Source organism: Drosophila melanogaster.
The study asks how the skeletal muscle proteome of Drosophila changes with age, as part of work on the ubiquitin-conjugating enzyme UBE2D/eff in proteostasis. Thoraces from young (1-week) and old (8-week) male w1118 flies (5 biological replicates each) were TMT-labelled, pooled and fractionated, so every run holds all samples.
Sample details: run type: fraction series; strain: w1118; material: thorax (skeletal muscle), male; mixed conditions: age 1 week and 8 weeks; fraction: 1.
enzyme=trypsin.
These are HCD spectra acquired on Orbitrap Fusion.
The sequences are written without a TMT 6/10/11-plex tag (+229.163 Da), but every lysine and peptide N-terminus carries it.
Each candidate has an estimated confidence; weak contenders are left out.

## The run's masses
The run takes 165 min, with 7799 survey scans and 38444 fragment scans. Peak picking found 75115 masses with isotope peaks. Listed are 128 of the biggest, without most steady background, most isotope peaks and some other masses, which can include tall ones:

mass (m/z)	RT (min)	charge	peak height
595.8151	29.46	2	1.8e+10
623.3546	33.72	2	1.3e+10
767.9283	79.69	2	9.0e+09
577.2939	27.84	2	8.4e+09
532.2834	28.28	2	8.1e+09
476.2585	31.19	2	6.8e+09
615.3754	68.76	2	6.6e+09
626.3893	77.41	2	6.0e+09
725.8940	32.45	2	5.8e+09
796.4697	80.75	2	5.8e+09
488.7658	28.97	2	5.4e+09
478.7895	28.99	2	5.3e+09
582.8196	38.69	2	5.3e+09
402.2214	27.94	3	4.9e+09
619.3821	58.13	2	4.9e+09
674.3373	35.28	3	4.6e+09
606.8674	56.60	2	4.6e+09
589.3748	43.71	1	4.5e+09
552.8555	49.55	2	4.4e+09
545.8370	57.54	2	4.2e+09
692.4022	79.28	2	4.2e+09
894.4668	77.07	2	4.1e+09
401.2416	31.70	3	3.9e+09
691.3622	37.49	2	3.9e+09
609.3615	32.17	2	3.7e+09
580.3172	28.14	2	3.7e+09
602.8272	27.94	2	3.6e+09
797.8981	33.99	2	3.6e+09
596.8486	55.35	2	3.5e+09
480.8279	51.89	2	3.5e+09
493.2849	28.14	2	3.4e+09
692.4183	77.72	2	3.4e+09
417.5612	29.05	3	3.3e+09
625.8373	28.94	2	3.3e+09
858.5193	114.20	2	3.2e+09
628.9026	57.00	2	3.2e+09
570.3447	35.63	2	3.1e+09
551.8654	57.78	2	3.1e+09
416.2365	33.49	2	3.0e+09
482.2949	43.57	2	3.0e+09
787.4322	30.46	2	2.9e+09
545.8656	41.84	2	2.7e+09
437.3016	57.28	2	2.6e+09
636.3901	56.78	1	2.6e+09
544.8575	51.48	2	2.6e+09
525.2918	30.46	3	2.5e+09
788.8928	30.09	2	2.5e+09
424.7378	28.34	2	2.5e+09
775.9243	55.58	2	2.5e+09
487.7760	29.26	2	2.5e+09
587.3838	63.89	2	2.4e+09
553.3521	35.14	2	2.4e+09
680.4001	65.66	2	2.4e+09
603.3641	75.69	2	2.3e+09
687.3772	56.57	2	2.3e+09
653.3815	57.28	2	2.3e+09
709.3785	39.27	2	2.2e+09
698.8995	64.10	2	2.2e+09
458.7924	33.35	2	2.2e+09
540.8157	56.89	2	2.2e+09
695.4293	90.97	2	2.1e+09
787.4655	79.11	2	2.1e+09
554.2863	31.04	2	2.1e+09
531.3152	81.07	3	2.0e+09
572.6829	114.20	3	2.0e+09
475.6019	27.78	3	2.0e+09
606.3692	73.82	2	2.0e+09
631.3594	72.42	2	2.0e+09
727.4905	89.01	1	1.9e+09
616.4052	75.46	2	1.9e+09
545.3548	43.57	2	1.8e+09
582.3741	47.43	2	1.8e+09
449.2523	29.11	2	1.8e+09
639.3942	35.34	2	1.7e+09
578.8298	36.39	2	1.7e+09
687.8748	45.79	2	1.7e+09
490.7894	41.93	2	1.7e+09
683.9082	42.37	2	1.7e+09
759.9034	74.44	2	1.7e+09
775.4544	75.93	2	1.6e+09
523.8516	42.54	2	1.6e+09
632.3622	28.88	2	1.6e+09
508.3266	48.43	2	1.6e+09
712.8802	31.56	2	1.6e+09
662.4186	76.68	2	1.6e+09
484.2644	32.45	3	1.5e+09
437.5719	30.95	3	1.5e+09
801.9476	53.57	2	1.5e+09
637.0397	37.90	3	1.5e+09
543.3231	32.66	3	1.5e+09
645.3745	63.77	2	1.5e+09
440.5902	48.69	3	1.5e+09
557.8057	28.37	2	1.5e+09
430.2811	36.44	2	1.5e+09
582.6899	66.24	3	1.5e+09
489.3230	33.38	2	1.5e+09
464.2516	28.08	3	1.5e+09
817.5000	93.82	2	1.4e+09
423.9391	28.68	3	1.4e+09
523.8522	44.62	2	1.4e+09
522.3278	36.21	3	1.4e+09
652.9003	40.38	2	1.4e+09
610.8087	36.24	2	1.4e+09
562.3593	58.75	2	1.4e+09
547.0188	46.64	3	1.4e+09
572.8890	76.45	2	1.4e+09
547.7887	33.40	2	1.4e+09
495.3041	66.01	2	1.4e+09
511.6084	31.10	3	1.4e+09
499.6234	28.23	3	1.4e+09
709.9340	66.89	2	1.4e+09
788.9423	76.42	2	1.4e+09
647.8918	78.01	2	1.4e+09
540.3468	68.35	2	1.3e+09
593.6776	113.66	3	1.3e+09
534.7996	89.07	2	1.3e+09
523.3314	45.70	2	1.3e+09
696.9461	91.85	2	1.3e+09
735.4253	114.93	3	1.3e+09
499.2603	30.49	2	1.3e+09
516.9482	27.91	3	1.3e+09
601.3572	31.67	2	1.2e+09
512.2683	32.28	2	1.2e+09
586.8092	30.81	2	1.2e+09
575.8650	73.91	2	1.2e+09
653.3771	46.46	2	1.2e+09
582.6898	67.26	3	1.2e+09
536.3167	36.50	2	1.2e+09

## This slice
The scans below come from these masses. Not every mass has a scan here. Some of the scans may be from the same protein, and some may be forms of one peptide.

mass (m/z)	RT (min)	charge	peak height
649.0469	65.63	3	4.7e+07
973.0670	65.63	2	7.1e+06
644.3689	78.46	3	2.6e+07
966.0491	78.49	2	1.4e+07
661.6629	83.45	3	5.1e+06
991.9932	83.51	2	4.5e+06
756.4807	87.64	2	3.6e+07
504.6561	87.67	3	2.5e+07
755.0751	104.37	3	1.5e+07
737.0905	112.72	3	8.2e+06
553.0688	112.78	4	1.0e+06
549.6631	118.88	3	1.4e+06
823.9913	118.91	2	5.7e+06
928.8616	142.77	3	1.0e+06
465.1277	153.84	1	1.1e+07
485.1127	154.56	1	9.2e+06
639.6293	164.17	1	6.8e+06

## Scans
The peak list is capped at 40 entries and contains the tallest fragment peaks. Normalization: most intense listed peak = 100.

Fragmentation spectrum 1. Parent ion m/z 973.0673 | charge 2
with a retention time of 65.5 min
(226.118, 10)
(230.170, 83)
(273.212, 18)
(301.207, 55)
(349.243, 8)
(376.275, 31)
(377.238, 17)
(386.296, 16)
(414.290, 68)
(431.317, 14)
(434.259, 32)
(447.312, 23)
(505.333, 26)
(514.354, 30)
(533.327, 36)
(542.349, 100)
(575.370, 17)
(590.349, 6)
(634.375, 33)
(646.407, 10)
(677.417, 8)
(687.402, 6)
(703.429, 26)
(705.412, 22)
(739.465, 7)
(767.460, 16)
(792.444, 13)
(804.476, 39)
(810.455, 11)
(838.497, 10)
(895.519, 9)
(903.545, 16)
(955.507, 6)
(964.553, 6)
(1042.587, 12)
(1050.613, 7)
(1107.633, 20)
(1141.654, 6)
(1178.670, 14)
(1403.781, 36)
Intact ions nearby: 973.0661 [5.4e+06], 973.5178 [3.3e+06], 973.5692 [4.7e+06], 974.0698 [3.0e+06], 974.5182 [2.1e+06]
Interpreted peaks: 376.275 is y1 | 447.312 is y2 | 575.370 is y3 | 646.407 is y4 | 703.429 is y5 | 804.476 is y6 | 903.545 is y7 | 1050.613 is y8 | 1107.633 is y9 | 1178.670 is y10 | 1403.781 is y12 | 301.207 is b1 | 414.290 is b2 | 542.349 is b3 | 767.460 is b5 | 838.497 is b6 | 895.519 is b7 | 1042.587 is b8 | 1141.654 is b9 | 273.212 is a1 | 386.296 is a2 | 514.354 is a3 | 739.465 is a5 | 964.553 is precursor-NH3++ | 226.118 is QP internal | 230.170 is cleaved tag
First choice: ALQPQAGFVTGAQAK, 0.99
Source protein: Dynamin associated protein 160, isoform D (Dap160, M9ND00)

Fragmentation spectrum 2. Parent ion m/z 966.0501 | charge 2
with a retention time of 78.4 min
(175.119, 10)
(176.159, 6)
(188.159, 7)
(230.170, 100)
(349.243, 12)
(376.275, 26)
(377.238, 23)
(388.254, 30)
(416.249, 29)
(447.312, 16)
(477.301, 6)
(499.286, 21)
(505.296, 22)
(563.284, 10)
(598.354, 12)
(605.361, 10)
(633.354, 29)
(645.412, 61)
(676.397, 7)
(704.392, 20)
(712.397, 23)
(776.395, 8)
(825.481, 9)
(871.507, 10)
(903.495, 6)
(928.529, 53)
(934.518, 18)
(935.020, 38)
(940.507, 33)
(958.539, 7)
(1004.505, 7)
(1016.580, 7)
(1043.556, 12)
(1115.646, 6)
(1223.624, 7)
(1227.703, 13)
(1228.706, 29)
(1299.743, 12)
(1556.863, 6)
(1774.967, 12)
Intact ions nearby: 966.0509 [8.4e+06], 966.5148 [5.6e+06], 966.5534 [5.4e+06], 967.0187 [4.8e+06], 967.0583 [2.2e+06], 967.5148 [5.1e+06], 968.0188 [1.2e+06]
Interpreted peaks: 175.119 is y1 | 1227.703 is y12 | 377.238 is b1 | 505.296 is b2 | 633.354 is b3 | 704.392 is b4 | 349.243 is a1 | 477.301 is a2 | 605.361 is a3 | 676.397 is a4 | 230.170 is cleaved tag
First choice: FQQAPTIVVNSAGITR, 0.90
Source protein: CG3603-PA (CG3603, B4F631)
Looks chimeric with: WM(+15.99)VNIDGPEPTAK (2+, m/z 966.51): 376.275 is y1 | 447.312 is y2 | 563.284 is b2 | 645.412 is y4 | 776.395 is b4 | 871.507 is y6 | 928.529 is y7 | 1004.505 is b6 | 1043.556 is y8

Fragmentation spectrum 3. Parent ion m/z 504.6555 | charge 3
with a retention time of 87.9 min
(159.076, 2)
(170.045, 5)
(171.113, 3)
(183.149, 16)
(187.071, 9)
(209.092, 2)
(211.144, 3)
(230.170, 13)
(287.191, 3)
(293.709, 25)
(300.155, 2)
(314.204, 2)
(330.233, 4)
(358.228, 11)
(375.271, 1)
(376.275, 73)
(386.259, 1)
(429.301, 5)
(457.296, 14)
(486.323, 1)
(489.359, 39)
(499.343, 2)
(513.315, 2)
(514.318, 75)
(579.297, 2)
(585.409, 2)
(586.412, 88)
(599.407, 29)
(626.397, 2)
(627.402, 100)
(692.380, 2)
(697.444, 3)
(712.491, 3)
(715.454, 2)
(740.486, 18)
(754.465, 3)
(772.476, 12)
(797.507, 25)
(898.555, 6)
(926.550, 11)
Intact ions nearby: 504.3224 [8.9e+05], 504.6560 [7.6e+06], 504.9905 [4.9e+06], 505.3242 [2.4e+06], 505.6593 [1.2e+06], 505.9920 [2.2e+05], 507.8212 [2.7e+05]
Interpreted peaks: 376.275 is y1 | 489.359 is y2 | 586.412 is y3 | 293.709 is y3++ | 715.454 is y4 | 772.476 is y5 | 287.191 is b1 | 358.228 is b2 | 457.296 is b3 | 514.318 is b4 | 627.402 is b5 | 740.486 is b6 | 797.507 is b7 | 926.550 is b8 | 697.444 is y4-H2O | 754.465 is y5-H2O | 330.233 is a2 | 429.301 is a3 | 486.323 is a4 | 599.407 is a5 | 712.491 is a6 | 898.555 is a8 | 159.076 is GE-CO internal | 171.113 is AV internal | 183.149 is PI-CO internal | 187.071 is GE internal | 211.144 is PI internal | 300.155 is LGE internal | 230.170 is cleaved tag
First choice: GAVGLLGEPIK, 0.99
Source protein: AT02387p (NEST:bs35c08, Q8IPK2)

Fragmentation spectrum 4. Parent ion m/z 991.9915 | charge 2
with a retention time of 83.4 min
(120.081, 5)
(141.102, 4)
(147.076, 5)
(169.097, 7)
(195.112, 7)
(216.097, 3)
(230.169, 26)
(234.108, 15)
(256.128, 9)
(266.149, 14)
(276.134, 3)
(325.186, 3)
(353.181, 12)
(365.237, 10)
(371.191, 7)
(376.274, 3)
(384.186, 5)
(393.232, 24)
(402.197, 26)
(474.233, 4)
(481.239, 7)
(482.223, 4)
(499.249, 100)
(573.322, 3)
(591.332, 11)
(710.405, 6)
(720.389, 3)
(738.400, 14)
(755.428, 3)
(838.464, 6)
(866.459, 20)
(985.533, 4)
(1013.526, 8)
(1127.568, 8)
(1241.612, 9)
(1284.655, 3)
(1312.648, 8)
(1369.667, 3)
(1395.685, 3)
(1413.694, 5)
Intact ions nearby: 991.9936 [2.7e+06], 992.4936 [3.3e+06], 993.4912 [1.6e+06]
Interpreted peaks: 147.076 is y1 | 234.108 is y2 | 402.197 is y4 | 499.249 is y5 | 393.232 is b1 | 591.332 is b3 | 738.400 is b4 | 866.459 is b5 | 1013.526 is b6 | 1127.568 is b7 | 1241.612 is b8 | 1312.648 is b9 | 1413.694 is b10 | 216.097 is y2-H2O | 384.186 is y4-H2O | 481.239 is y5-H2O | 482.223 is y5-NH3 | 573.322 is b3-H2O | 720.389 is b4-H2O | 1395.685 is b10-H2O | 365.237 is a1 | 710.405 is a4 | 838.464 is a5 | 985.533 is a6 | 1284.655 is a9 | 141.102 is AP-CO internal | 169.097 is AP internal | 195.112 is PP internal | 256.128 is PAS internal | 266.149 is APP internal | 276.134 is FQ internal | 353.181 is PPAS internal | 474.233 is PTFQ internal | 120.081 is immonium F | 230.169 is cleaved tag
First choice: YPTFQFNNATAPPASQ, 0.99
Source protein: LD44267p (Dmel\CG1105, Q9VI53)

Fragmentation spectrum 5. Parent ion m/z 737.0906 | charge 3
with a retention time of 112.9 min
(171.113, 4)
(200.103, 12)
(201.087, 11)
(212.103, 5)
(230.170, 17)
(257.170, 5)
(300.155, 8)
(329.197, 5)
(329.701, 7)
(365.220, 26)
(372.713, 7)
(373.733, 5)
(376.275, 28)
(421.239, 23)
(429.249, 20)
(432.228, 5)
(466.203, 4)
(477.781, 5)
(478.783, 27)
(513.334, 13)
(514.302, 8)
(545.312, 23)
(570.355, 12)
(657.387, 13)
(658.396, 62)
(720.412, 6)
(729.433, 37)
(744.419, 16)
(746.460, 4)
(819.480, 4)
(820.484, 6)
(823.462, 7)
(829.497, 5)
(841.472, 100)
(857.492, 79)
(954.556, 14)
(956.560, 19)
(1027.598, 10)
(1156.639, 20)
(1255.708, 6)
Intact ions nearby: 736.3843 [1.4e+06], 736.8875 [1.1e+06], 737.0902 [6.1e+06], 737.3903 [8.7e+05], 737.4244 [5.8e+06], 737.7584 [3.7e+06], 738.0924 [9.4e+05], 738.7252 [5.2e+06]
Interpreted peaks: 376.275 is y1 | 513.334 is y2 | 257.170 is y2++ | 570.355 is y3 | 657.387 is y4 | 329.197 is y4++ | 744.419 is y5 | 372.713 is y5++ | 841.472 is y6 | 421.239 is y6++ | 954.556 is y7 | 477.781 is y7++ | 432.228 is b2 | 545.312 is b3 | 658.396 is b4 | 729.433 is b5 | 857.492 is b6 | 956.560 is b7 | 1027.598 is b8 | 1156.639 is b9 | 1255.708 is b10 | 823.462 is y6-H2O | 829.497 is a6 | 171.113 is VA internal | 200.103 is AQ internal | 201.087 is AE internal | 300.155 is VAE internal | 466.203 is PSSGH internal | 230.170 is cleaved tag
First choice: DSLLAQVAEVLPSSGHK, 0.99
Source protein: L-lactate dehydrogenase (Ldh, Q95028)

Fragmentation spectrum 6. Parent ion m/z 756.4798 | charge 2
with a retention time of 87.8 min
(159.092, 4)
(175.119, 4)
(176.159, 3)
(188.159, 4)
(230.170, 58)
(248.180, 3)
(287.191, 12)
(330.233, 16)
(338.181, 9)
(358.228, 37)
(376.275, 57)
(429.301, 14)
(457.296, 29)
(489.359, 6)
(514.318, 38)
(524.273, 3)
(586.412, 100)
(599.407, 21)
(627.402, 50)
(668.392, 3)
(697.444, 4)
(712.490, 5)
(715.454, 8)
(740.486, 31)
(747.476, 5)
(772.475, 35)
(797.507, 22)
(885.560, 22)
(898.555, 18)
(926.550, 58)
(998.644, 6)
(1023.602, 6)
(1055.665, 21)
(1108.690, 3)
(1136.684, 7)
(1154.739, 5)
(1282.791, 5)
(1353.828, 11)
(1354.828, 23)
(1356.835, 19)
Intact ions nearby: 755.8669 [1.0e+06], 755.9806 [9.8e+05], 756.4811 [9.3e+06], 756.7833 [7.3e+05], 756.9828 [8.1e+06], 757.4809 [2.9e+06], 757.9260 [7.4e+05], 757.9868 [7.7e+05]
The same neutral mass as scan 3, in a different charge state and at about the same time. The peaks in common include that scan's b6, b7, b8, y1, y2, y3, y4 and y5.
Interpreted peaks: 376.275 is y1 | 489.359 is y2 | 586.412 is y3 | 715.454 is y4 | 772.475 is y5 | 885.560 is y6 | 998.644 is y7 | 1055.665 is y8 | 1154.739 is y9 | 287.191 is b1 | 358.228 is b2 | 457.296 is b3 | 514.318 is b4 | 627.402 is b5 | 740.486 is b6 | 797.507 is b7 | 926.550 is b8 | 1023.602 is b9 | 1136.684 is b10 | 697.444 is y4-H2O | 330.233 is a2 | 429.301 is a3 | 599.407 is a5 | 712.490 is a6 | 898.555 is a8 | 1108.690 is a10 | 747.476 is precursor-H2O++ | 230.170 is cleaved tag
First choice: GAVGLLGEPIK, 0.99
Source protein: AT02387p (NEST:bs35c08, Q8IPK2)

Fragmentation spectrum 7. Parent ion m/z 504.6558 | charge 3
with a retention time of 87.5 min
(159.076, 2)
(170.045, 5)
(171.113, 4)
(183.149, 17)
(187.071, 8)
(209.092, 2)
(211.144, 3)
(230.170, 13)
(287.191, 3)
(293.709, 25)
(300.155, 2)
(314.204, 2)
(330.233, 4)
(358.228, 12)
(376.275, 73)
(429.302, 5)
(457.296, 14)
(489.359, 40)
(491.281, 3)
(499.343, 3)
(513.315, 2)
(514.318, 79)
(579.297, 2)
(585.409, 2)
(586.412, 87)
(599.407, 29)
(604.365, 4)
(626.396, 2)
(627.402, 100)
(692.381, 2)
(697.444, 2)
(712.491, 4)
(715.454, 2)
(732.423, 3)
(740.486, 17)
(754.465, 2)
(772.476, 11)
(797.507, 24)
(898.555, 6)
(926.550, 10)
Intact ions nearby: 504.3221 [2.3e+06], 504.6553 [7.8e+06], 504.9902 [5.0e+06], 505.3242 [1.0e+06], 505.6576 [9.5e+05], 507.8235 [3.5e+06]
The same neutral mass as scan 6, at another charge and at about the same time. Shared peaks include scan 6's b6, b7, b8, y1, y2, y3, y4 and y5.
Interpreted peaks: 376.275 is y1 | 489.359 is y2 | 586.412 is y3 | 293.709 is y3++ | 715.454 is y4 | 772.476 is y5 | 287.191 is b1 | 358.228 is b2 | 457.296 is b3 | 514.318 is b4 | 627.402 is b5 | 740.486 is b6 | 797.507 is b7 | 926.550 is b8 | 697.444 is y4-H2O | 754.465 is y5-H2O | 330.233 is a2 | 429.302 is a3 | 599.407 is a5 | 712.491 is a6 | 898.555 is a8 | 159.076 is GE-CO internal | 171.113 is AV internal | 183.149 is PI-CO internal | 187.071 is GE internal | 211.144 is PI internal | 300.155 is LGE internal | 230.170 is cleaved tag
First choice: GAVGLLGEPIK, 0.99
Source protein: AT02387p (NEST:bs35c08, Q8IPK2)

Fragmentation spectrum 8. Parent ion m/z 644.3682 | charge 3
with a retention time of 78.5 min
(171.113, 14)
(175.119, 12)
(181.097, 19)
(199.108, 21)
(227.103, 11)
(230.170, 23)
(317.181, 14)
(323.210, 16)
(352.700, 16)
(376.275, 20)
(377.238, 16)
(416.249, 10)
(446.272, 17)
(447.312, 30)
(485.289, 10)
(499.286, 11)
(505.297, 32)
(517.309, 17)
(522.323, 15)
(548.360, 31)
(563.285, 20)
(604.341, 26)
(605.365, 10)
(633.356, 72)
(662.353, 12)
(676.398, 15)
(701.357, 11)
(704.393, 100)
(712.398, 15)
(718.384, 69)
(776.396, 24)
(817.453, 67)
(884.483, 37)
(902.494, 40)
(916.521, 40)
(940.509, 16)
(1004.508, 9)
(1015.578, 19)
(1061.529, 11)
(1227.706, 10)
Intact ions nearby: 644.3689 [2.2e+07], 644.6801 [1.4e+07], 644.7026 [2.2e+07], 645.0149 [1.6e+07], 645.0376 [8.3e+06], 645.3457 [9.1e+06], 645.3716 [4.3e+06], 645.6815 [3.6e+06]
Same neutral mass as scan 2, at another charge and at about the same time. Shared peaks include that scan's b1, b2, b3, b4, y1 and y12.
Interpreted peaks: 175.119 is y1 | 446.272 is y4 | 517.309 is y5 | 604.341 is y6 | 718.384 is y7 | 817.453 is y8 | 916.521 is y9 | 1227.706 is y12 | 377.238 is b1 | 505.297 is b2 | 633.356 is b3 | 704.393 is b4 | 902.494 is b6 | 1015.578 is b7 | 701.357 is y7-NH3 | 884.483 is b6-H2O | 605.365 is a3 | 676.398 is a4 | 171.113 is GI internal | 181.097 is PT-H2O internal | 199.108 is PT internal | 230.170 is cleaved tag
First choice: FQQAPTIVVNSAGITR, 0.99
Source protein: CG3603-PA (CG3603, B4F631)
Looks chimeric with: WM(+15.99)VNIDGPEPTAK (3+, m/z 644.68): 376.275 is y1 | 447.312 is y2 | 548.360 is y3 | 563.285 is b2 | 662.353 is b3 | 776.396 is b4 | 1004.508 is b6 | 1061.529 is b7

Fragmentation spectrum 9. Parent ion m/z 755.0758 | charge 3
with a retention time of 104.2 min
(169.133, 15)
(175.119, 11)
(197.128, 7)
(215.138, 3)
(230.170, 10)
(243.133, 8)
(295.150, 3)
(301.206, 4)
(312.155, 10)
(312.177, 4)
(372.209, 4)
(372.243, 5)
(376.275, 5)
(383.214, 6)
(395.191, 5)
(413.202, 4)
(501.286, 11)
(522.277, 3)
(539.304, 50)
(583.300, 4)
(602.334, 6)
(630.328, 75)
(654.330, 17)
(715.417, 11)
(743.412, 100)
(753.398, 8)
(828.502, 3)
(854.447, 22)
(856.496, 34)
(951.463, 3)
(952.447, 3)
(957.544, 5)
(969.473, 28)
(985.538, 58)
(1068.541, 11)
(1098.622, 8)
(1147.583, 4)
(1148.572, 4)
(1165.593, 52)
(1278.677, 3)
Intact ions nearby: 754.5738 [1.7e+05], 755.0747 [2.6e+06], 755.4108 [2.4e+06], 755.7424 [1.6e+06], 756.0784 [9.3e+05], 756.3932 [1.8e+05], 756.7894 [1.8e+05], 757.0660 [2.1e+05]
Interpreted peaks: 175.119 is y1 | 312.177 is y2 | 383.214 is y3 | 539.304 is y5 | 654.330 is y6 | 753.398 is y7 | 854.447 is y8 | 969.473 is y9 | 1068.541 is y10 | 1165.593 is y11 | 583.300 is y11++ | 1278.677 is y12 | 301.206 is b1 | 372.243 is b2 | 501.286 is b3 | 630.328 is b4 | 743.412 is b5 | 856.496 is b6 | 985.538 is b7 | 1098.622 is b8 | 295.150 is y2-NH3 | 522.277 is y5-NH3 | 951.463 is y9-H2O | 952.447 is y9-NH3 | 1147.583 is y11-H2O | 1148.572 is y11-NH3 | 602.334 is a4 | 715.417 is a5 | 828.502 is a6 | 957.544 is a7 | 169.133 is PV-CO internal | 197.128 is PV internal | 215.138 is EI-CO internal | 243.133 is EI internal | 312.155 is PVD internal | 413.202 is PVDT internal | 230.170 is cleaved tag
First choice: AAEEIIELPVDTVDGVAHR, 0.99
Source protein: Piezo-type mechanosensitive ion channel component (Piezo, M9MSG8)

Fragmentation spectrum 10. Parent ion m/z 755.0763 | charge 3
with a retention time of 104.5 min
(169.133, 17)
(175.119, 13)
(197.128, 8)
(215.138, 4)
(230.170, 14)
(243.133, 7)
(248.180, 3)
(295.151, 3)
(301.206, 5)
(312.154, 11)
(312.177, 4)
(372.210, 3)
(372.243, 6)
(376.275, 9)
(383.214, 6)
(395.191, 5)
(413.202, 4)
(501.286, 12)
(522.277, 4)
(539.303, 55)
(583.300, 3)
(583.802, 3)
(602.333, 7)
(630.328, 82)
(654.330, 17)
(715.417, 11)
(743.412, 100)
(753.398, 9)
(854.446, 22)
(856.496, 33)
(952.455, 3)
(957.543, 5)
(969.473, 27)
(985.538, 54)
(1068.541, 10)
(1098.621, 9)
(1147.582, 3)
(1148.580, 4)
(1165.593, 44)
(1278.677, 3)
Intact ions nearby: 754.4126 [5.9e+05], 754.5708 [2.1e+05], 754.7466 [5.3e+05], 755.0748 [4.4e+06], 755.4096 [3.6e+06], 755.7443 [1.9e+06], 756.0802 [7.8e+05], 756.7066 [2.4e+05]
The same precursor as scan 9 and at about the same time. The peaks in common include that scan's y6, y7, y8, y9, y10, y11, y11++ and y12.
Interpreted peaks: 175.119 is y1 | 312.177 is y2 | 383.214 is y3 | 539.303 is y5 | 654.330 is y6 | 753.398 is y7 | 854.446 is y8 | 969.473 is y9 | 1068.541 is y10 | 1165.593 is y11 | 583.300 is y11++ | 1278.677 is y12 | 301.206 is b1 | 372.243 is b2 | 501.286 is b3 | 630.328 is b4 | 743.412 is b5 | 856.496 is b6 | 985.538 is b7 | 1098.621 is b8 | 295.151 is y2-NH3 | 522.277 is y5-NH3 | 952.455 is y9-NH3 | 1147.582 is y11-H2O | 602.333 is a4 | 715.417 is a5 | 957.543 is a7 | 169.133 is PV-CO internal | 197.128 is PV internal | 215.138 is EI-CO internal | 243.133 is EI internal | 312.154 is PVD internal | 413.202 is PVDT internal | 230.170 is cleaved tag | 583.802 is y11++ isotope | 1148.580 is y11-H2O isotope
First choice: AAEEIIELPVDTVDGVAHR, 0.99
Source protein: Piezo-type mechanosensitive ion channel component (Piezo, M9MSG8)

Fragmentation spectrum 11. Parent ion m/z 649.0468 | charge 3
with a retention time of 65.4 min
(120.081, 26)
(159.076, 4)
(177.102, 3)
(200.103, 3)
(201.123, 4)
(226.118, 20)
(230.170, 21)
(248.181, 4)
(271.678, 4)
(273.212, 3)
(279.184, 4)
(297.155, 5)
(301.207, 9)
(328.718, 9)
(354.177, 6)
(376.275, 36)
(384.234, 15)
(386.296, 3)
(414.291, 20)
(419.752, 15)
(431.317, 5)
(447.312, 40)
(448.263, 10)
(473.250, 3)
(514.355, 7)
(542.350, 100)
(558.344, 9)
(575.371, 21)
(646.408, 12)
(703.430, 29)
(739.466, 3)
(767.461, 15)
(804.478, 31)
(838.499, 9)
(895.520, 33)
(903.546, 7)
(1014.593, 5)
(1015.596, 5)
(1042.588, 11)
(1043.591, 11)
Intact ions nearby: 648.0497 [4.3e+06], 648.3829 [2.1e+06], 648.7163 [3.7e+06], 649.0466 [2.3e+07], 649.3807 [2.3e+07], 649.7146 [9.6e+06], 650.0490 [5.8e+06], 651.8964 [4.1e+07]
The same neutral mass as scan 1, at another charge and at about the same time. Shared peaks include that scan's b8, y1, y2, y3, y4, y5, y6 and y7.
Interpreted peaks: 376.275 is y1 | 447.312 is y2 | 575.371 is y3 | 646.408 is y4 | 703.430 is y5 | 804.478 is y6 | 903.546 is y7 | 301.207 is b1 | 414.291 is b2 | 542.350 is b3 | 767.461 is b5 | 838.499 is b6 | 895.520 is b7 | 1042.588 is b8 | 558.344 is y3-NH3 | 273.212 is a1 | 386.296 is a2 | 514.355 is a3 | 739.466 is a5 | 1014.593 is a8 | 159.076 is TG internal | 200.103 is QA internal | 201.123 is VT internal | 226.118 is QP internal | 297.155 is PQA internal | 354.177 is QPQ internal | 120.081 is immonium F | 230.170 is cleaved tag | 1015.596 is a8 isotope | 1043.591 is b8 isotope
First choice: ALQPQAGFVTGAQAK, 0.99
Source protein: Dynamin associated protein 160, isoform D (Dap160, M9ND00)

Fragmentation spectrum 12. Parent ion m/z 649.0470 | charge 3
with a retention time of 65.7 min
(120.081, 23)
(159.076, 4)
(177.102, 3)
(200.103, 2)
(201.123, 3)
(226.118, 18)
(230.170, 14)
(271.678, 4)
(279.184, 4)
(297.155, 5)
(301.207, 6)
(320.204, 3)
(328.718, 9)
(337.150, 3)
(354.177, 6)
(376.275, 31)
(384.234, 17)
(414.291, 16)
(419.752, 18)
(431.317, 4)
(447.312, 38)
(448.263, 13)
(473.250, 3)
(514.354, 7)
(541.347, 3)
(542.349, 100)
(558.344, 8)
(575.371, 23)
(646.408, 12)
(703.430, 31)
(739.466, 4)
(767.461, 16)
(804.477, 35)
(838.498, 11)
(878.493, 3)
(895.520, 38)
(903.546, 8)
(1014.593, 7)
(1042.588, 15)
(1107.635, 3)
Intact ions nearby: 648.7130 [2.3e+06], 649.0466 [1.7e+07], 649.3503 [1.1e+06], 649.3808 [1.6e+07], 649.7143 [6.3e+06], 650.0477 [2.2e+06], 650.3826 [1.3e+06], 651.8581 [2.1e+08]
The same precursor as scan 11 and at about the same time. Shared peaks include that scan's b8, y1, y2, y3, y4, y5, y6 and y7.
Interpreted peaks: 376.275 is y1 | 447.312 is y2 | 575.371 is y3 | 646.408 is y4 | 703.430 is y5 | 804.477 is y6 | 903.546 is y7 | 1107.635 is y9 | 301.207 is b1 | 414.291 is b2 | 542.349 is b3 | 767.461 is b5 | 838.498 is b6 | 895.520 is b7 | 1042.588 is b8 | 558.344 is y3-NH3 | 878.493 is b7-NH3 | 514.354 is a3 | 739.466 is a5 | 1014.593 is a8 | 159.076 is TG internal | 200.103 is QA internal | 201.123 is VT internal | 226.118 is QP internal | 297.155 is PQA internal | 354.177 is QPQ internal | 120.081 is immonium F | 230.170 is cleaved tag
First choice: ALQPQAGFVTGAQAK, 0.99
Source protein: Dynamin associated protein 160, isoform D (Dap160, M9ND00)

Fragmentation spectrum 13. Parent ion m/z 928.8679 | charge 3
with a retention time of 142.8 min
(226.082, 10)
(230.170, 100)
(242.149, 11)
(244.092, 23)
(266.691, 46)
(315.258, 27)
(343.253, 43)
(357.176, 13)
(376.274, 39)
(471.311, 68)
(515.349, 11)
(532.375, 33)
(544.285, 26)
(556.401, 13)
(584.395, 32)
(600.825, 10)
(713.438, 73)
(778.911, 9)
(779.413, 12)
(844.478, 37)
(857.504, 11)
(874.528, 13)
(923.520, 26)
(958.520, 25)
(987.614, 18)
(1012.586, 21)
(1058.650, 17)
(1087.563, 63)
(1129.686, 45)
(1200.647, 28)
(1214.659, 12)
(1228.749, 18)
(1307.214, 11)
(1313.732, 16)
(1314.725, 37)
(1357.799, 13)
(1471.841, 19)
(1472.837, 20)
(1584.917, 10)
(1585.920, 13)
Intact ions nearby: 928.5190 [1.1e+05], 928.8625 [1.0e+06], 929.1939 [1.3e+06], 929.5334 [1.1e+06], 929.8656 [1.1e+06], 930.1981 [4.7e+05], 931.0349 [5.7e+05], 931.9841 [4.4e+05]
Interpreted peaks: 376.274 is y1 | 532.375 is y2 | 266.691 is y2++ | 874.528 is y5 | 987.614 is y6 | 1058.650 is y7 | 1129.686 is y8 | 1228.749 is y9 | 1357.799 is y10 | 1471.841 is y11 | 1584.917 is y12 | 343.253 is b1 | 471.311 is b2 | 584.395 is b3 | 713.438 is b4 | 844.478 is b5 | 958.520 is b6 | 1087.563 is b7 | 1200.647 is b8 | 1313.732 is b9 | 515.349 is y2-NH3 | 857.504 is y5-NH3 | 315.258 is a1 | 556.401 is a3 | 226.082 is NE-H2O internal | 242.149 is QI internal | 244.092 is NE internal | 357.176 is NEL internal | 230.170 is cleaved tag | 1472.837 is y11 isotope | 1585.920 is y12 isotope
First choice: LQIEMNELLNEVAALQVDRK, 0.90
Source protein: Dynactin subunit 2 (DCTN2-p50, Q7K2D2)

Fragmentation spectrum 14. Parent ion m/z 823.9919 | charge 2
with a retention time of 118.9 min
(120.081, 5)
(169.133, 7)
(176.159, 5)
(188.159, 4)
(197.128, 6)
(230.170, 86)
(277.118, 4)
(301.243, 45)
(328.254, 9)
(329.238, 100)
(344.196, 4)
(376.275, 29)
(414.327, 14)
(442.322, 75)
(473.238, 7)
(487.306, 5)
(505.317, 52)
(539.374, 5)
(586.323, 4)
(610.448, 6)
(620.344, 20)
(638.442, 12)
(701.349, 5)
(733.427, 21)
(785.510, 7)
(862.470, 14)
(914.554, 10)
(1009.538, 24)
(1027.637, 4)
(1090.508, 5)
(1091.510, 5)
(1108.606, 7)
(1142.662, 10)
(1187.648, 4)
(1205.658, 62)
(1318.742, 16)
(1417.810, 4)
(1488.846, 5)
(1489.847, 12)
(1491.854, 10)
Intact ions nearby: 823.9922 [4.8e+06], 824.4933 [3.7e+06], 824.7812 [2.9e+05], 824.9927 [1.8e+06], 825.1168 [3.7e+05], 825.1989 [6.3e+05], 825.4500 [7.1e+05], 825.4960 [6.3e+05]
Interpreted peaks: 376.275 is y1 | 505.317 is y2 | 620.344 is y3 | 733.427 is y4 | 862.470 is y5 | 1009.538 is y6 | 1108.606 is y7 | 1205.658 is y8 | 1318.742 is y9 | 329.238 is b1 | 442.322 is b2 | 539.374 is b3 | 638.442 is b4 | 785.510 is b5 | 914.554 is b6 | 1027.637 is b7 | 1142.662 is b8 | 487.306 is y2-H2O | 1187.648 is y8-H2O | 301.243 is a1 | 414.327 is a2 | 610.448 is a4 | 169.133 is PV-CO internal | 197.128 is PV internal | 277.118 is FE internal | 344.196 is PVF internal | 473.238 is PVFE internal | 586.323 is PVFEL internal | 701.349 is PVFELD internal | 120.081 is immonium F | 230.170 is cleaved tag
First choice: VLPVFELDEK, 0.99
Source protein: Protein MBD-R2 (MBD-R2, Q9VGA4)

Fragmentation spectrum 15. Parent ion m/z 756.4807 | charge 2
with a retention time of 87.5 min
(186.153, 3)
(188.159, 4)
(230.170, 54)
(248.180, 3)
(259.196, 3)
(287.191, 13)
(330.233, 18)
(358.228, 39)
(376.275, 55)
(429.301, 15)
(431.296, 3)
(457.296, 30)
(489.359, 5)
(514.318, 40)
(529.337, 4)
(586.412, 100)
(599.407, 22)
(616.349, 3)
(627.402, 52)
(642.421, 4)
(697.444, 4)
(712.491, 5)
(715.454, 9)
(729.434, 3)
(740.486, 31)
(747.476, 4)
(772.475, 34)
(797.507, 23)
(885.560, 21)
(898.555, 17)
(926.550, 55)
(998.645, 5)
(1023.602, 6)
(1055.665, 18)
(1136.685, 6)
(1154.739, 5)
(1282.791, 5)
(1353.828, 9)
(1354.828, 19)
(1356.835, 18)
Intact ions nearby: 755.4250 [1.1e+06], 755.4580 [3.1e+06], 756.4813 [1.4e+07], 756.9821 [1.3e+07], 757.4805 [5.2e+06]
Same neutral mass as scan 7, at another charge and at about the same time. The peaks in common include that scan's b6, b7, b8, y1, y2, y3, y4 and y5.
Interpreted peaks: 376.275 is y1 | 489.359 is y2 | 586.412 is y3 | 715.454 is y4 | 772.475 is y5 | 885.560 is y6 | 998.645 is y7 | 1055.665 is y8 | 1154.739 is y9 | 287.191 is b1 | 358.228 is b2 | 457.296 is b3 | 514.318 is b4 | 627.402 is b5 | 740.486 is b6 | 797.507 is b7 | 926.550 is b8 | 1023.602 is b9 | 1136.685 is b10 | 697.444 is y4-H2O | 259.196 is a1 | 330.233 is a2 | 429.301 is a3 | 599.407 is a5 | 712.491 is a6 | 898.555 is a8 | 747.476 is precursor-H2O++ | 230.170 is cleaved tag
First choice: GAVGLLGEPIK, 0.99
Source protein: AT02387p (NEST:bs35c08, Q8IPK2)

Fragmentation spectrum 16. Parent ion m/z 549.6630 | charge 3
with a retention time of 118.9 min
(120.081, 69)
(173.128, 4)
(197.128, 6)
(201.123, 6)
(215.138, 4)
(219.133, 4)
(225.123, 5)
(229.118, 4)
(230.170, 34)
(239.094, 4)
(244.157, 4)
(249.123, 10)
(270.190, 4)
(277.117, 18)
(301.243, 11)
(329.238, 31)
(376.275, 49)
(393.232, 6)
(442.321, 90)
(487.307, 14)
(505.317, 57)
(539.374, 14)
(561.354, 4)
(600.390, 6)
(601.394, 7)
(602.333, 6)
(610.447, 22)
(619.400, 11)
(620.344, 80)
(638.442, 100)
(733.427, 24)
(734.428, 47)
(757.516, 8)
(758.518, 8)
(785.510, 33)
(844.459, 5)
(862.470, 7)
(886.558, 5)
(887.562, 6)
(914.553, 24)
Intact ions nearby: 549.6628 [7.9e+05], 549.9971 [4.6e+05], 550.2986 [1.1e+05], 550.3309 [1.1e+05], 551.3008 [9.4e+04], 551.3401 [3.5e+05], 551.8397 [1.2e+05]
The same neutral mass as scan 14, in a different charge state and at about the same time. The peaks in common include scan 14's b4, b5, b6, y1, y2, y3, y4 and y5.
Interpreted peaks: 376.275 is y1 | 505.317 is y2 | 620.344 is y3 | 733.427 is y4 | 862.470 is y5 | 329.238 is b1 | 442.321 is b2 | 539.374 is b3 | 638.442 is b4 | 785.510 is b5 | 914.553 is b6 | 487.307 is y2-H2O | 244.157 is y2-H2O++ | 602.333 is y3-H2O | 844.459 is y5-H2O | 301.243 is a1 | 610.447 is a4 | 757.516 is a5 | 886.558 is a6 | 197.128 is PV internal | 201.123 is LD-CO internal | 229.118 is LD internal | 249.123 is FE-CO internal | 277.117 is FE internal | 120.081 is immonium F | 230.170 is cleaved tag
First choice: VLPVFELDEK, 0.99
Source protein: Protein MBD-R2 (MBD-R2, Q9VGA4)

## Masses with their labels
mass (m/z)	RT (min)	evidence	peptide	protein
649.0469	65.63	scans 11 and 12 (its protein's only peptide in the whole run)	ALQPQAGFVTGAQAK	Dap160 (rests on one peptide)
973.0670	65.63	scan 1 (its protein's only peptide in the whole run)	ALQPQAGFVTGAQAK	Dap160 (rests on one peptide)
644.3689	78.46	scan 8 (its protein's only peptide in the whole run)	FQQAPTIVVNSAGITR	CG3603-PA (B4F631) (rests on one peptide)
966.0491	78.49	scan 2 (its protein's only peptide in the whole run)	FQQAPTIVVNSAGITR	CG3603-PA (B4F631) (rests on one peptide)
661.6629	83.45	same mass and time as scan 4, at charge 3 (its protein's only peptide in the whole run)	YPTFQFNNATAPPASQ	LD44267p (Q9VI53) (rests on one peptide)
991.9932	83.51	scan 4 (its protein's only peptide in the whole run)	YPTFQFNNATAPPASQ	LD44267p (Q9VI53) (rests on one peptide)
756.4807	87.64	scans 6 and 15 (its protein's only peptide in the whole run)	GAVGLLGEPIK	NEST:bs35c08 (rests on one peptide)
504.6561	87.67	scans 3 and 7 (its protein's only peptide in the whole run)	GAVGLLGEPIK	NEST:bs35c08 (rests on one peptide)
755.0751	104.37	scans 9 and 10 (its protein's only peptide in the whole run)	AAEEIIELPVDTVDGVAHR	Piezo (rests on one peptide)
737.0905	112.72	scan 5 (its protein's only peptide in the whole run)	DSLLAQVAEVLPSSGHK	Ldh (rests on one peptide)
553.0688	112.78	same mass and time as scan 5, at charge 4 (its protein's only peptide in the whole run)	DSLLAQVAEVLPSSGHK	Ldh (rests on one peptide)
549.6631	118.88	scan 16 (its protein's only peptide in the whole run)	VLPVFELDEK	MBD-R2 (rests on one peptide)
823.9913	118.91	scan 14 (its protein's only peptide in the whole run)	VLPVFELDEK	MBD-R2 (rests on one peptide)
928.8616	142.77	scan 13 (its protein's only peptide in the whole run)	LQIEMNELLNEVAALQVDRK	DCTN2-p50 (rests on one peptide)
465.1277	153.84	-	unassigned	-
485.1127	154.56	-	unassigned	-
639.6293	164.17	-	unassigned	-